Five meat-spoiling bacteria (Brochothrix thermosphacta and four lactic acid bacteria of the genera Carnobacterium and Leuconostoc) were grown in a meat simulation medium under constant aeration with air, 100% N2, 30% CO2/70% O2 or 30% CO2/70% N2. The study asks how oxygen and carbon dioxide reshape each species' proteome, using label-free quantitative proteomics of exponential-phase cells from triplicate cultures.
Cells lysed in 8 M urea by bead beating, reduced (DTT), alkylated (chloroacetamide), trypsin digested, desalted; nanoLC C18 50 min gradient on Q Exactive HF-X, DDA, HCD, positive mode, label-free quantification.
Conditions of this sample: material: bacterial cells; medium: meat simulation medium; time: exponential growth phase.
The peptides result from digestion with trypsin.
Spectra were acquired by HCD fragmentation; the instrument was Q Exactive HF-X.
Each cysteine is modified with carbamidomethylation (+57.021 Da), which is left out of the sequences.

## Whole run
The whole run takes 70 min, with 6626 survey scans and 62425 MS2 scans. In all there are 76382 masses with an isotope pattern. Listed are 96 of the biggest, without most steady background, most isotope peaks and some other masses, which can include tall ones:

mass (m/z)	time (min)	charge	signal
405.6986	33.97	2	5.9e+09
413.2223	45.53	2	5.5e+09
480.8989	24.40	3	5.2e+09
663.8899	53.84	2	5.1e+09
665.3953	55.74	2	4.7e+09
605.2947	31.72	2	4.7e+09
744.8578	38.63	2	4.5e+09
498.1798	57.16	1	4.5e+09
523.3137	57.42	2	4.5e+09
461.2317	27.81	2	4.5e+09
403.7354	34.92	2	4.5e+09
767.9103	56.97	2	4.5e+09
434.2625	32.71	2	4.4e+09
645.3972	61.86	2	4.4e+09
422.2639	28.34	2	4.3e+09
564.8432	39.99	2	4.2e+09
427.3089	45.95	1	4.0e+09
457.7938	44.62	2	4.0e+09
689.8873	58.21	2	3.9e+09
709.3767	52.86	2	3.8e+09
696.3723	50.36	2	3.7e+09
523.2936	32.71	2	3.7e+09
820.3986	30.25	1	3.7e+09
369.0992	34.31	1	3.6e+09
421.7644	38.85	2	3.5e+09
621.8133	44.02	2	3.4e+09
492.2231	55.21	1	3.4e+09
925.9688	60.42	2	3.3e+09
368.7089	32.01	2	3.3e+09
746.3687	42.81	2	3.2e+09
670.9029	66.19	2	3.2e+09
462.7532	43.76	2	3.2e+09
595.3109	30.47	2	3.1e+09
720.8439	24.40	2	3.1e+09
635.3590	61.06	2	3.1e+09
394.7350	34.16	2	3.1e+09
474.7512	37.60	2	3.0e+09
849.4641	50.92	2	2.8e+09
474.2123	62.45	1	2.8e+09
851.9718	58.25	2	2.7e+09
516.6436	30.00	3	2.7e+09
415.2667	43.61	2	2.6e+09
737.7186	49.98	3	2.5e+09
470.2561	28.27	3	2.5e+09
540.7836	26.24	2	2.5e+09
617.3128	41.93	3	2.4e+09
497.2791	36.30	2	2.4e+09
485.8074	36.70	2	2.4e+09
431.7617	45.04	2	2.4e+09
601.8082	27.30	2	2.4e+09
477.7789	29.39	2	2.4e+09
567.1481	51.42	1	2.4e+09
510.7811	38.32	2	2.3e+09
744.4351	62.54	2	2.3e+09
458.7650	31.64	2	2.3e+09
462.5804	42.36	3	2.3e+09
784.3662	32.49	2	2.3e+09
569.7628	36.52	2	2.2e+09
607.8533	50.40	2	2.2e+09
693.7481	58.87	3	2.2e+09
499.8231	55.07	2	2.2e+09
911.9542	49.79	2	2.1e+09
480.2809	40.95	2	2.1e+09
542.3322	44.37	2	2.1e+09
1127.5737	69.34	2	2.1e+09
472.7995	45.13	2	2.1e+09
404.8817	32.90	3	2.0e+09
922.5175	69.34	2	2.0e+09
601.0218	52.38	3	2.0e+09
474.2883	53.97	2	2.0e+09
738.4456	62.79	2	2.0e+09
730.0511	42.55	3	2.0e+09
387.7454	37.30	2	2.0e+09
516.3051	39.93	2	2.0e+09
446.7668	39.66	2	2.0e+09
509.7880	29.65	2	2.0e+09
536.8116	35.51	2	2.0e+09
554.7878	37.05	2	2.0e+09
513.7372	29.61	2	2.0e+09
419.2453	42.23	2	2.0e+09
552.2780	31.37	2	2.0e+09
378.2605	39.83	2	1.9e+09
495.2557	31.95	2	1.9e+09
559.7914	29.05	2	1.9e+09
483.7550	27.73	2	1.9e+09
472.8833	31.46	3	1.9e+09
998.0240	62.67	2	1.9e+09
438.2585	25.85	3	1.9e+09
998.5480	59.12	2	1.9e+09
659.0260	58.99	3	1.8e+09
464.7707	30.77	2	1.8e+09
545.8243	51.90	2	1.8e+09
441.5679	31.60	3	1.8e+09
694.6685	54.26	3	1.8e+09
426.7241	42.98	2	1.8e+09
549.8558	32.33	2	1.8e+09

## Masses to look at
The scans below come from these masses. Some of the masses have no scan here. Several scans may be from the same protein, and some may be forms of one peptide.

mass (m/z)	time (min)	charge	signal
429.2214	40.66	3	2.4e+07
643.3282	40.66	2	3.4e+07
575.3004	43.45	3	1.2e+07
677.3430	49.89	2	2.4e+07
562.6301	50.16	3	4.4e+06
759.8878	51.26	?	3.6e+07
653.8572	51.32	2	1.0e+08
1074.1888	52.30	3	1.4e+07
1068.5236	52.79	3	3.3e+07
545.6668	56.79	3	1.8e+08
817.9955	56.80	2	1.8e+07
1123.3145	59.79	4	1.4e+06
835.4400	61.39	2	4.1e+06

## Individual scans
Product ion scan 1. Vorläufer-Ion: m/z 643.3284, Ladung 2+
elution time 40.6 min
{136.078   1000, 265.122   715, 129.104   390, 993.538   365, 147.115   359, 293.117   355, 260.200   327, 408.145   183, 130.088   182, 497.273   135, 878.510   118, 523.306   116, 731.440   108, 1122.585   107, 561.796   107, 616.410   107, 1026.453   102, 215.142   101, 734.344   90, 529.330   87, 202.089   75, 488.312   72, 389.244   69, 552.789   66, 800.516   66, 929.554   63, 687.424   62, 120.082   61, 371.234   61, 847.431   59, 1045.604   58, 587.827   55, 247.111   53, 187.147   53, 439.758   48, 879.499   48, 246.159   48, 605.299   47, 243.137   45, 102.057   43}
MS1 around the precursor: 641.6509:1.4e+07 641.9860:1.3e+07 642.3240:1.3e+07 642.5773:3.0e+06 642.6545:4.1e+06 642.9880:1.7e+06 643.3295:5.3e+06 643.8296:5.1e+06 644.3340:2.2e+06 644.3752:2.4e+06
Best hit: YEDFDKVELK (very strong)
Source protein: Methionine--tRNA ligase (metG, A0AAW9JS14)
Identified fragments:
{136.078   1000 <immonium Y>, 265.122   715 <a(2)>, 129.104   390 <y(1)-18>, 993.538   365 <y(8)>, 147.115   359 <y(1)>, 293.117   355 <b(2)>, 260.200   327 <y(2)>, 408.145   183 <b(3)>, 130.088   182 <y(1)-17>, 497.273   135 <y(8)^2+>, 878.510   118 <y(7)>, 523.306   116 <none>, 731.440   108 <y(6)>, 1122.585   107 <y(9)>, 561.796   107 <y(9)^2+>, 616.410   107 <y(5)>, 1026.453   102 <b(8)>, 215.142   101 <internal-EL-28>, 734.344   90 <none>, 529.330   87 <none>, 202.089   75 <none>, 488.312   72 <y(4)>, 389.244   69 <y(3)>, 552.789   66 <y(9)-18^2+>, 800.516   66 <none>, 929.554   63 <none>, 687.424   62 <none>, 120.082   61 <immonium F>, 371.234   61 <y(3)-18>, 847.431   59 <none>, 1045.604   58 <none>, 587.827   55 <none>, 247.111   53 <none>, 187.147   53 <none>, 439.758   48 <y(7)^2+>, 879.499   48 <none>, 246.159   48 <none>, 605.299   47 <none>, 243.137   45 <internal-EL>, 102.057   43 <immonium E>}

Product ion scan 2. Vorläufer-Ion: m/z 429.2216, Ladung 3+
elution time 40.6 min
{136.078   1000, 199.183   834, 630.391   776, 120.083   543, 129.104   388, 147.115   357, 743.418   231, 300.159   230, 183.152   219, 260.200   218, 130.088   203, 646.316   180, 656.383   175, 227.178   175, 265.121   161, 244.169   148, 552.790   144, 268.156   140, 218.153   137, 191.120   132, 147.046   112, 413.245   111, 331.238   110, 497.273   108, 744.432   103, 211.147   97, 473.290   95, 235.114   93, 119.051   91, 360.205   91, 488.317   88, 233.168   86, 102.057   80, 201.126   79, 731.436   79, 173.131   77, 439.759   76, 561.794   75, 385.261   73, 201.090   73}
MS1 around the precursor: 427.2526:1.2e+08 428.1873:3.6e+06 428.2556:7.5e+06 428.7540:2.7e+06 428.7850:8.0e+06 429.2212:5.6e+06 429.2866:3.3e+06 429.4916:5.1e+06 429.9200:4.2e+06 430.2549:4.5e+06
The same neutral mass as scan 1, at another charge and at about the same time. Shared peaks include scan 1's y(1), y(2), y(4), y(6), y(7)^2+, y(8)^2+ and y(9)^2+.
Best hit: YEDFDKVELK (very strong)
Source protein: Methionine--tRNA ligase (metG, A0AAW9JS14)
Identified fragments:
{136.078   1000 <immonium Y>, 199.183   834 <none>, 630.391   776 <none>, 120.083   543 <immonium F>, 129.104   388 <y(1)-18>, 147.115   357 <y(1)>, 743.418   231 <none>, 300.159   230 <none>, 183.152   219 <none>, 260.200   218 <y(2)>, 130.088   203 <y(1)-17>, 646.316   180 <none>, 656.383   175 <none>, 227.178   175 <none>, 265.121   161 <a(2)>, 244.169   148 <none>, 552.790   144 <y(9)-18^2+>, 268.156   140 <none>, 218.153   137 <none>, 191.120   132 <none>, 147.046   112 <none>, 413.245   111 <none>, 331.238   110 <none>, 497.273   108 <y(8)^2+>, 744.432   103 <none>, 211.147   97 <none>, 473.290   95 <none>, 235.114   93 <none>, 119.051   91 <none>, 360.205   91 <none>, 488.317   88 <y(4)>, 233.168   86 <none>, 102.057   80 <immonium E>, 201.126   79 <none>, 731.436   79 <y(6)>, 173.131   77 <none>, 439.759   76 <y(7)^2+>, 561.794   75 <y(9)^2+>, 385.261   73 <none>, 201.090   73 <none>}

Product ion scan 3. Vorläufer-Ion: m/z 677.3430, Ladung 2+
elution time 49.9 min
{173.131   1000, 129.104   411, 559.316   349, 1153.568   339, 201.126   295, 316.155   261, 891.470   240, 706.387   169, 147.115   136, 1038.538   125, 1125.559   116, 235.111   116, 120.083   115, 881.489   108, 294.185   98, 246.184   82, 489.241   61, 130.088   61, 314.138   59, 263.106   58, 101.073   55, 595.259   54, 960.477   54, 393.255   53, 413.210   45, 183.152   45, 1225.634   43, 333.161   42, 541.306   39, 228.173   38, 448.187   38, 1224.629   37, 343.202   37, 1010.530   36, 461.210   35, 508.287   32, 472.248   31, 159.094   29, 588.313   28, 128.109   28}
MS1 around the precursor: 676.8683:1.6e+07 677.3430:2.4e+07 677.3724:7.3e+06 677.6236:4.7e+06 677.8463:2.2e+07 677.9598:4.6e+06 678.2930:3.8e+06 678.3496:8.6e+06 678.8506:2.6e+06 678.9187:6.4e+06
Best hit: TVDFGQFPTDVK (strong)
Source protein: Methionine--tRNA ligase (metG, A0AAW9JS14)
Identified fragments:
{173.131   1000 <a(2)>, 129.104   411 <y(1)-18>, 559.316   349 <y(5)>, 1153.568   339 <y(10)>, 201.126   295 <b(2)>, 316.155   261 <b(3)>, 891.470   240 <y(8)>, 706.387   169 <y(6)>, 147.115   136 <y(1)>, 1038.538   125 <y(9)>, 1125.559   116 <none>, 235.111   116 <internal-DF-28>, 120.083   115 <immonium F>, 881.489   108 <none>, 294.185   98 <none>, 246.184   82 <y(2)>, 489.241   61 <none>, 130.088   61 <y(1)-17>, 314.138   59 <internal-PTD>, 263.106   58 <internal-DF>, 101.073   55 <immonium Q>, 595.259   54 <none>, 960.477   54 <none>, 393.255   53 <none>, 413.210   45 <internal-PTDV>, 183.152   45 <none>, 1225.634   43 <none>, 333.161   42 <internal-FGQ>, 541.306   39 <y(5)-18>, 228.173   38 <none>, 448.187   38 <internal-DFGQ>, 1224.629   37 <none>, 343.202   37 <y(3)-18>, 1010.530   36 <none>, 461.210   35 <internal-FPTD>, 508.287   32 <none>, 472.248   31 <none>, 159.094   29 <none>, 588.313   28 <none>, 128.109   28 <none>}
Probable second peptide in the scan: KVDEPYLDVFK (2+), giving b(2) 228.173, y(2) 294.185, y(3) 393.255, b(4) 472.248, y(4) 508.287, y(7) 881.489, b(8) 960.477, y(8) 1010.530, y(9) 1125.559, y(10) 1224.629

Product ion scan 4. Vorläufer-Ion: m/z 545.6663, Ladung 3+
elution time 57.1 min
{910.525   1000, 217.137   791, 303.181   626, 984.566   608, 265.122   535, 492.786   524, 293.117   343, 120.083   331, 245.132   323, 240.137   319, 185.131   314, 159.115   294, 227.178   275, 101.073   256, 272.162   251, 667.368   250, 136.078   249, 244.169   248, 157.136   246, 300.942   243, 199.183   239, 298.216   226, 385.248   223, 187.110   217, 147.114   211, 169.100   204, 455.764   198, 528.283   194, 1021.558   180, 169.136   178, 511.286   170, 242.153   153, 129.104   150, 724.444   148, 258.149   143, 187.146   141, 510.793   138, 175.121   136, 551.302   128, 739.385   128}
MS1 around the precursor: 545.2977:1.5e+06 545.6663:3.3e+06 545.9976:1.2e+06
Best hit: VSAILLQPFLTHAPK (strong)
Source protein: Methionine--tRNA ligase (metG, A0AAW9JS14)
Identified fragments:
{910.525   1000 <y(8)>, 217.137   791 <none>, 303.181   626 <none>, 984.566   608 <none>, 265.122   535 <none>, 492.786   524 <none>, 293.117   343 <none>, 120.083   331 <immonium F>, 245.132   323 <none>, 240.137   319 <b(3)-18>, 185.131   314 <none>, 159.115   294 <a(2)>, 227.178   275 <none>, 101.073   256 <immonium Q>, 272.162   251 <internal-SAI>, 667.368   250 <internal-PFLTHA>, 136.078   249 <none>, 244.169   248 <y(2)>, 157.136   246 <none>, 300.942   243 <none>, 199.183   239 <none>, 298.216   226 <internal-AIL>, 385.248   223 <internal-SAIL>, 187.110   217 <b(2)>, 147.114   211 <y(1)>, 169.100   204 <b(2)-18>, 455.764   198 <y(8)^2+>, 528.283   194 <none>, 1021.558   180 <y(9)-17>, 169.136   178 <none>, 511.286   170 <y(9)-17^2+>, 242.153   153 <none>, 129.104   150 <y(1)-18>, 724.444   148 <none>, 258.149   143 <b(3)>, 187.146   141 <none>, 510.793   138 <y(9)-18^2+>, 175.121   136 <none>, 551.302   128 <none>, 739.385   128 <none>}

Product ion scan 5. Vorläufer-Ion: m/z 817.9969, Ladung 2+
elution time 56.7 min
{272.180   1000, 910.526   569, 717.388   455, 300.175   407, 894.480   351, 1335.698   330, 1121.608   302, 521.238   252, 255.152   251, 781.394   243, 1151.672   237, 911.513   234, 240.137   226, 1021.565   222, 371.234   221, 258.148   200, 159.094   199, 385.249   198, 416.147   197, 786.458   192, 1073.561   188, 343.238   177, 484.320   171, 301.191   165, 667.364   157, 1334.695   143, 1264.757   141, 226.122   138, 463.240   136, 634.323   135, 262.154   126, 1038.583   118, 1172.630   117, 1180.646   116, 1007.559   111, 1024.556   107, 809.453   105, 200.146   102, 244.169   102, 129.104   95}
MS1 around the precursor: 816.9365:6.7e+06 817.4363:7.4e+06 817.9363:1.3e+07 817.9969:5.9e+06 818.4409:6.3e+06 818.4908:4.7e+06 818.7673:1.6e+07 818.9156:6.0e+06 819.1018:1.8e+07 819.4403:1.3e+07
Same neutral mass as scan 4, in a different charge state and at about the same time. The peaks in common include that scan's b(3), y(2) and y(8).
Best hit: VSAILLQPFLTHAPK (strong)
Source protein: Methionine--tRNA ligase (metG, A0AAW9JS14)
Identified fragments:
{272.180   1000 <none>, 910.526   569 <y(8)>, 717.388   455 <none>, 300.175   407 <none>, 894.480   351 <none>, 1335.698   330 <none>, 1121.608   302 <none>, 521.238   252 <none>, 255.152   251 <none>, 781.394   243 <none>, 1151.672   237 <y(10)>, 911.513   234 <none>, 240.137   226 <b(3)-18>, 1021.565   222 <y(9)-17>, 371.234   221 <b(4)>, 258.148   200 <b(3)>, 159.094   199 <none>, 385.249   198 <internal-SAIL>, 416.147   197 <none>, 786.458   192 <none>, 1073.561   188 <none>, 343.238   177 <a(4)>, 484.320   171 <b(5)>, 301.191   165 <none>, 667.364   157 <internal-PFLTHA>, 1334.695   143 <none>, 1264.757   141 <y(11)>, 226.122   138 <none>, 463.240   136 <none>, 634.323   135 <none>, 262.154   126 <none>, 1038.583   118 <y(9)>, 1172.630   117 <none>, 1180.646   116 <none>, 1007.559   111 <none>, 1024.556   107 <none>, 809.453   105 <none>, 200.146   102 <none>, 244.169   102 <y(2)>, 129.104   95 <y(1)-18>}

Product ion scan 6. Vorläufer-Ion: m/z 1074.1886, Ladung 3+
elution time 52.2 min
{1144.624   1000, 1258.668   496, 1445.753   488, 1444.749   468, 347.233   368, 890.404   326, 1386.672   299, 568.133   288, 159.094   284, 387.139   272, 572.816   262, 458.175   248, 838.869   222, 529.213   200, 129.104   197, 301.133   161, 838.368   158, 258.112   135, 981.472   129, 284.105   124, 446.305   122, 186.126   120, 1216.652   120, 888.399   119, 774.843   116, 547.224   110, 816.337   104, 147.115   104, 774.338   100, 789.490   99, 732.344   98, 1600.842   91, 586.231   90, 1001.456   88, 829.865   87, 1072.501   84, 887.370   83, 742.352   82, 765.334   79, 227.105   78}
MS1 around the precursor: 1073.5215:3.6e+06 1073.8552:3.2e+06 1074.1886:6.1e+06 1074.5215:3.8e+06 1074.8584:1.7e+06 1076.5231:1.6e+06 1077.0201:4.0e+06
Best hit: EQM[+15.9949]AAGKPETTEEEAGVWNPEETELVSLK picked at isotope +2 (strong)
Source protein: Methionine--tRNA ligase (metG, A0AAW9JS14)
Identified fragments:
{1144.624   1000 <y(10)>, 1258.668   496 <y(11)>, 1445.753   488 <y(12) M+1>, 1444.749   468 <y(12)>, 347.233   368 <y(3)>, 890.404   326 <none>, 1386.672   299 <none>, 568.133   288 <none>, 159.094   284 <immonium W>, 387.139   272 <b(3)-18>, 572.816   262 <y(10)^2+>, 458.175   248 <b(4)-18>, 838.869   222 <b(16)^2+ M+1>, 529.213   200 <b(5)-18>, 129.104   197 <y(1)-18>, 301.133   161 <internal-WN>, 838.368   158 <b(16)^2+>, 258.112   135 <b(2)>, 981.472   129 <none>, 284.105   124 <none>, 446.305   122 <y(4)>, 186.126   120 <internal-GK>, 1216.652   120 <none>, 888.399   119 <none>, 774.843   116 <b(14)^2+ M+1>, 547.224   110 <b(5)>, 816.337   104 <none>, 147.115   104 <y(1)>, 774.338   100 <b(14)^2+>, 789.490   99 <none>, 732.344   98 <b(7)>, 1600.842   91 <y(14)>, 586.231   90 <b(6)-18>, 1001.456   88 <none>, 829.865   87 <none>, 1072.501   84 <none>, 887.370   83 <none>, 742.352   82 <none>, 765.334   79 <b(14)-18^2+>, 227.105   78 <internal-PE>}

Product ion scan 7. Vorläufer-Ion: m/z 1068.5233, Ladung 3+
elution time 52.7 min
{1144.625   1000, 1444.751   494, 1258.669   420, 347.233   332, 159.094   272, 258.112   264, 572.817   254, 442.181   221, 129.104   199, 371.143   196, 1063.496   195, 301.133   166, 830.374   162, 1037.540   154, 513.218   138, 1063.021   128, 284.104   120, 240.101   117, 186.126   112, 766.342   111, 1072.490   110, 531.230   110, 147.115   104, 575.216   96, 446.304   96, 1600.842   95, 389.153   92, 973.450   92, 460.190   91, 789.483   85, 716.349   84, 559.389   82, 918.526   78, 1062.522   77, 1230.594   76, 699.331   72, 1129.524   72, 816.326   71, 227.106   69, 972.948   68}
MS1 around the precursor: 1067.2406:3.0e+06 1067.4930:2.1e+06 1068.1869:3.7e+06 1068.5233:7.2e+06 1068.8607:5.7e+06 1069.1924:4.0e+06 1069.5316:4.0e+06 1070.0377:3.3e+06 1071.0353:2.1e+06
Best hit: EQMAAGKPETTEEEAGVWNPEETELVSLK picked at isotope +1 (very strong)
Source protein: Methionine--tRNA ligase (metG, A0AAW9JS14)
Identified fragments:
{1144.625   1000 <y(10)>, 1444.751   494 <y(12)>, 1258.669   420 <y(11)>, 347.233   332 <y(3)>, 159.094   272 <immonium W>, 258.112   264 <b(2)>, 572.817   254 <y(10)^2+>, 442.181   221 <b(4)-18>, 129.104   199 <y(1)-18>, 371.143   196 <b(3)-18>, 1063.496   195 <none>, 301.133   166 <internal-WN>, 830.374   162 <b(16)^2+>, 1037.540   154 <none>, 513.218   138 <b(5)-18>, 1063.021   128 <none>, 284.104   120 <none>, 240.101   117 <b(2)-18>, 186.126   112 <internal-GK>, 766.342   111 <b(14)^2+>, 1072.490   110 <none>, 531.230   110 <b(5)>, 147.115   104 <y(1)>, 575.216   96 <none>, 446.304   96 <y(4)>, 1600.842   95 <y(14)>, 389.153   92 <b(3)>, 973.450   92 <b(18)^2+ M+1>, 460.190   91 <b(4)>, 789.483   85 <y(7)>, 716.349   84 <b(7)>, 559.389   82 <y(5)>, 918.526   78 <y(8)>, 1062.522   77 <p-17^3+>, 1230.594   76 <none>, 699.331   72 <internal-PEETEL>, 1129.524   72 <none>, 816.326   71 <none>, 227.106   69 <internal-PE>, 972.948   68 <b(18)^2+>}

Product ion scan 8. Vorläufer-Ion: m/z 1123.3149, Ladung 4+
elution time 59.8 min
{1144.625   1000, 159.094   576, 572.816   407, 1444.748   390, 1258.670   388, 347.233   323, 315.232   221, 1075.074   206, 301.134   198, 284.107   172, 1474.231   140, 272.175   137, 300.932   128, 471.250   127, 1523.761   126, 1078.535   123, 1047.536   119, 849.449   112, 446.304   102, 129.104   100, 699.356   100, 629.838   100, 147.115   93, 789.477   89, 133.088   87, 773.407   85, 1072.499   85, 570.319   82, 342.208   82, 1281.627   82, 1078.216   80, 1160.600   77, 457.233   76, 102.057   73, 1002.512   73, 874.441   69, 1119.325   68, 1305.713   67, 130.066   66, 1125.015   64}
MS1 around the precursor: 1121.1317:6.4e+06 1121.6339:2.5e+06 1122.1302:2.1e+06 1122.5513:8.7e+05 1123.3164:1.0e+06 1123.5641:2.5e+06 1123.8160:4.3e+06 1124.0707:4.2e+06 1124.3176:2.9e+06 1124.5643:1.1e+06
Best hit: LDLEVEANYIKEQMAAGKPETTEEEAGVWNPEETELVSLK (strong)
Source protein: Methionine--tRNA ligase (metG, A0AAW9JS14)
Identified fragments:
{1144.625   1000 <y(10)>, 159.094   576 <immonium W>, 572.816   407 <y(10)^2+>, 1444.748   390 <y(12)>, 1258.670   388 <y(11)>, 347.233   323 <y(3)>, 315.232   221 <none>, 1075.074   206 <none>, 301.134   198 <internal-WN>, 284.107   172 <none>, 1474.231   140 <b(27)^2+>, 272.175   137 <none>, 300.932   128 <none>, 471.250   127 <b(4)>, 1523.761   126 <b(28)^2+>, 1078.535   123 <none>, 1047.536   119 <none>, 849.449   112 <none>, 446.304   102 <y(4)>, 129.104   100 <y(1)-18>, 699.356   100 <none>, 629.838   100 <y(11)^2+>, 147.115   93 <y(1)>, 789.477   89 <y(7)>, 133.088   87 <none>, 773.407   85 <b(13)^2+>, 1072.499   85 <none>, 570.319   82 <b(5)>, 342.208   82 <b(3)>, 1281.627   82 <none>, 1078.216   80 <none>, 1160.600   77 <b(10)>, 457.233   76 <internal-DLEV>, 102.057   73 <immonium E>, 1002.512   73 <b(18)^2+>, 874.441   69 <b(15)^2+>, 1119.325   68 <none>, 1305.713   67 <none>, 130.066   66 <none>, 1125.015   64 <none>}

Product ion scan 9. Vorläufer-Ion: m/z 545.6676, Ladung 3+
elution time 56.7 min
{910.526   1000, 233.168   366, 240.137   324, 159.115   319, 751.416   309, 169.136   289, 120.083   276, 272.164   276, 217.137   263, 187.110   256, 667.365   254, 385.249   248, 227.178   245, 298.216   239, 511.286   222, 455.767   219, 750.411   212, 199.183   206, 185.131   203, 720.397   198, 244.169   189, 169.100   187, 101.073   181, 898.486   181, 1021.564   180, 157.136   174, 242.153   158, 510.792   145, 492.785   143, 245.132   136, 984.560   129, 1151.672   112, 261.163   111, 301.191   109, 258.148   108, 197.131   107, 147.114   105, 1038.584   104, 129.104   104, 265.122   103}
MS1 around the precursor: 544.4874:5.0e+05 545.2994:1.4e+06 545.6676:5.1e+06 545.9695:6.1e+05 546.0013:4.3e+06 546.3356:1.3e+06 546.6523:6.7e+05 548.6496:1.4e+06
Same neutral mass as scan 5, at another charge and at about the same time. Shared peaks include scan 5's b(3), y(2), y(8), y(9) and y(10).
Best hit: VSAILLQPFLTHAPK (very strong)
Source protein: Methionine--tRNA ligase (metG, A0AAW9JS14)
Identified fragments:
{910.526   1000 <y(8)>, 233.168   366 <internal-FL-28>, 240.137   324 <b(3)-18>, 159.115   319 <a(2)>, 751.416   309 <none>, 169.136   289 <none>, 120.083   276 <immonium F>, 272.164   276 <internal-SAI>, 217.137   263 <internal-PF-28>, 187.110   256 <b(2)>, 667.365   254 <internal-PFLTHA>, 385.249   248 <internal-SAIL>, 227.178   245 <internal-IL>, 298.216   239 <internal-AIL>, 511.286   222 <y(9)-17^2+>, 455.767   219 <y(8)^2+>, 750.411   212 <none>, 199.183   206 <internal-IL-28>, 185.131   203 <internal-AI>, 720.397   198 <none>, 244.169   189 <y(2)>, 169.100   187 <b(2)-18>, 101.073   181 <immonium Q>, 898.486   181 <none>, 1021.564   180 <y(9)-17>, 157.136   174 <internal-AI-28>, 242.153   158 <internal-LQ>, 510.792   145 <y(9)-18^2+>, 492.785   143 <none>, 245.132   136 <internal-PF>, 984.560   129 <none>, 1151.672   112 <y(10)>, 261.163   111 <internal-FL>, 301.191   109 <none>, 258.148   108 <b(3)>, 197.131   107 <none>, 147.114   105 <y(1)>, 1038.584   104 <y(9)>, 129.104   104 <y(1)-18>, 265.122   103 <none>}

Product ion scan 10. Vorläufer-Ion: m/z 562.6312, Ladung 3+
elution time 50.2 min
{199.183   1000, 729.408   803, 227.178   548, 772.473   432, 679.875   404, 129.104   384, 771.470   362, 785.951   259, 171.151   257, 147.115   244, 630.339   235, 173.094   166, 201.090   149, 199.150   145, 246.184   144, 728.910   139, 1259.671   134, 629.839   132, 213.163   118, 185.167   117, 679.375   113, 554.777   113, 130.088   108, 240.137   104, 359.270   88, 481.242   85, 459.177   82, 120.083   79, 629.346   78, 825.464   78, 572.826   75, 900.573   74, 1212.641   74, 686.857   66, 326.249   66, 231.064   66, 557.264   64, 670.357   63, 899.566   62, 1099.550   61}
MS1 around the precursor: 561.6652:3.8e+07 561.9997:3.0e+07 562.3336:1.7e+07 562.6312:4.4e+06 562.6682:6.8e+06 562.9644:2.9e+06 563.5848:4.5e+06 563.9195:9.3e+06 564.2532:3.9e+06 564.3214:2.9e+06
Best hit: AELDSVM[+15.9949]VHLAESLR (strong)
Source protein: Methionine--tRNA ligase (metG, A0AAW9JS14)
Identified fragments:
{199.183   1000 <none>, 729.408   803 <none>, 227.178   548 <none>, 772.473   432 <none>, 679.875   404 <none>, 129.104   384 <none>, 771.470   362 <none>, 785.951   259 <none>, 171.151   257 <none>, 147.115   244 <none>, 630.339   235 <none>, 173.094   166 <a(2)>, 201.090   149 <b(2)>, 199.150   145 <none>, 246.184   144 <none>, 728.910   139 <none>, 1259.671   134 <none>, 629.839   132 <none>, 213.163   118 <none>, 185.167   117 <none>, 679.375   113 <none>, 554.777   113 <none>, 130.088   108 <none>, 240.137   104 <none>, 359.270   88 <none>, 481.242   85 <none>, 459.177   82 <none>, 120.083   79 <none>, 629.346   78 <y(11)^2+>, 825.464   78 <y(7)>, 572.826   75 <none>, 900.573   74 <none>, 1212.641   74 <none>, 686.857   66 <y(12)^2+>, 326.249   66 <none>, 231.064   66 <none>, 557.264   64 <none>, 670.357   63 <none>, 899.566   62 <none>, 1099.550   61 <none>}

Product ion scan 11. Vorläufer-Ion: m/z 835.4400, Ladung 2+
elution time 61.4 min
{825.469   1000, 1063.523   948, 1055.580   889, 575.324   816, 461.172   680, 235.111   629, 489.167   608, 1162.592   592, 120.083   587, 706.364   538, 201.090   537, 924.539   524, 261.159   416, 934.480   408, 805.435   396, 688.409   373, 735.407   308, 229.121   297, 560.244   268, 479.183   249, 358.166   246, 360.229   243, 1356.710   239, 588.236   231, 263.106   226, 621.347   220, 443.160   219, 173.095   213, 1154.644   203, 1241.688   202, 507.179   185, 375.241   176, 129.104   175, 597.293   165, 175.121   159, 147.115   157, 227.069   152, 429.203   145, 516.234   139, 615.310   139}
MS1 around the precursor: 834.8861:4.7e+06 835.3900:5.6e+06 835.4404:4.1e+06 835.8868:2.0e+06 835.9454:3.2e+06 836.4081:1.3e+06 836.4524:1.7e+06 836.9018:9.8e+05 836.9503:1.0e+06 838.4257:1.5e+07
Compared with scan 10, this peptide measures about 16.01 Da lighter. Shared peaks include that scan's b(2) and y(7). Moved by the same mass, divided by the ion's charge: scan 10's y(11)^2+ to 621.347.
Best hit: AELDSVMVHLAESLR (strong)
Source protein: Methionine--tRNA ligase (metG, A0AAW9JS14)
Identified fragments:
{825.469   1000 <y(7)>, 1063.523   948 <none>, 1055.580   889 <y(9)>, 575.324   816 <y(5)>, 461.172   680 <none>, 235.111   629 <none>, 489.167   608 <none>, 1162.592   592 <none>, 120.083   587 <none>, 706.364   538 <none>, 201.090   537 <b(2)>, 924.539   524 <y(8)>, 261.159   416 <none>, 934.480   408 <none>, 805.435   396 <none>, 688.409   373 <y(6)>, 735.407   308 <y(13)^2+>, 229.121   297 <internal-LD>, 560.244   268 <none>, 479.183   249 <none>, 358.166   246 <internal-ELD>, 360.229   243 <none>, 1356.710   239 <y(12)>, 588.236   231 <none>, 263.106   226 <none>, 621.347   220 <y(11)^2+>, 443.160   219 <none>, 173.095   213 <a(2)>, 1154.644   203 <y(10)>, 1241.688   202 <y(11)>, 507.179   185 <none>, 375.241   176 <y(3)>, 129.104   175 <none>, 597.293   165 <b(6)-18>, 175.121   159 <y(1)>, 147.115   157 <none>, 227.069   152 <none>, 429.203   145 <b(4)>, 516.234   139 <b(5)>, 615.310   139 <b(6)>}

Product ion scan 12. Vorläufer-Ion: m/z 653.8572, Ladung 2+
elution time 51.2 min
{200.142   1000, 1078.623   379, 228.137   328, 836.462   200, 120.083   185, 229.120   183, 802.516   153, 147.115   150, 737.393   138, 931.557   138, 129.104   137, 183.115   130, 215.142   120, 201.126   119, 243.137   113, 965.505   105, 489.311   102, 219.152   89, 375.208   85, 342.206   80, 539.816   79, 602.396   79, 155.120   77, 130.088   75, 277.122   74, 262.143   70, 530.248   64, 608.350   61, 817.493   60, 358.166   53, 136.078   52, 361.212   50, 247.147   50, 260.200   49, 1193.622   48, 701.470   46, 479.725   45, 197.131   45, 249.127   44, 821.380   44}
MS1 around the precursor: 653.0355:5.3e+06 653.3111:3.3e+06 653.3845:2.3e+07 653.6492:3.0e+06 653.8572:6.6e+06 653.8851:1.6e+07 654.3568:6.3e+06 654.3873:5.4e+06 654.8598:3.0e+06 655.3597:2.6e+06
Best hit: LDLEVEANYIK (very strong)
Source protein: Methionine--tRNA ligase (metG, A0AAW9JS14)
Identified fragments:
{200.142   1000 <none>, 1078.623   379 <none>, 228.137   328 <none>, 836.462   200 <y(7)>, 120.083   185 <none>, 229.120   183 <b(2)>, 802.516   153 <none>, 147.115   150 <y(1)>, 737.393   138 <y(6)>, 931.557   138 <none>, 129.104   137 <y(1)-18>, 183.115   130 <none>, 215.142   120 <none>, 201.126   119 <a(2)>, 243.137   113 <none>, 965.505   105 <y(8)>, 489.311   102 <none>, 219.152   89 <none>, 375.208   85 <none>, 342.206   80 <b(3)>, 539.816   79 <none>, 602.396   79 <none>, 155.120   77 <none>, 130.088   75 <y(1)-17>, 277.122   74 <none>, 262.143   70 <none>, 530.248   64 <none>, 608.350   61 <y(5)>, 817.493   60 <none>, 358.166   53 <internal-DLE>, 136.078   52 <immonium Y>, 361.212   50 <none>, 247.147   50 <none>, 260.200   49 <y(2)>, 1193.622   48 <y(10)>, 701.470   46 <none>, 479.725   45 <none>, 197.131   45 <none>, 249.127   44 <none>, 821.380   44 <none>}
Probable second peptide in the scan: NIFETVIKVDK (2+), giving b(2) 228.137, y(2) 262.143, y(3) 361.212, b(3) 375.208, y(4) 489.311, y(5) 602.396, y(7) 802.516, y(8) 931.557, y(9) 1078.623

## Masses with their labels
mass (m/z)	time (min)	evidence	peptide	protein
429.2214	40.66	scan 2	YEDFDKVELK	metG
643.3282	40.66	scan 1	YEDFDKVELK	metG
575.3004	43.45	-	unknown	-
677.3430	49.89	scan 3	TVDFGQFPTDVK	metG
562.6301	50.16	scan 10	AELDSVM[+15.9949]VHLAESLR	metG
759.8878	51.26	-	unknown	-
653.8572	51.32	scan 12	LDLEVEANYIK	metG
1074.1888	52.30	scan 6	EQM[+15.9949]AAGKPETTEEEAGVWNPEETELVSLK picked at isotope +2	metG
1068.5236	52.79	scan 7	EQMAAGKPETTEEEAGVWNPEETELVSLK picked at isotope +1	metG
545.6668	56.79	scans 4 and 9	VSAILLQPFLTHAPK	metG
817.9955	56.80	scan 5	VSAILLQPFLTHAPK	metG
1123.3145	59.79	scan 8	LDLEVEANYIKEQMAAGKPETTEEEAGVWNPEETELVSLK	metG
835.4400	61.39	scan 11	AELDSVMVHLAESLR	metG

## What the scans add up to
- Scans 1, 2, 3, 4, 5, 6, 7, 8, 9, 10, 11 and 12: 7 peptides of Methionine--tRNA ligase (metG, A0AAW9JS14). These scans cover residues 452-481, 499-510, 522-561 and 567-576 of its 671 residues.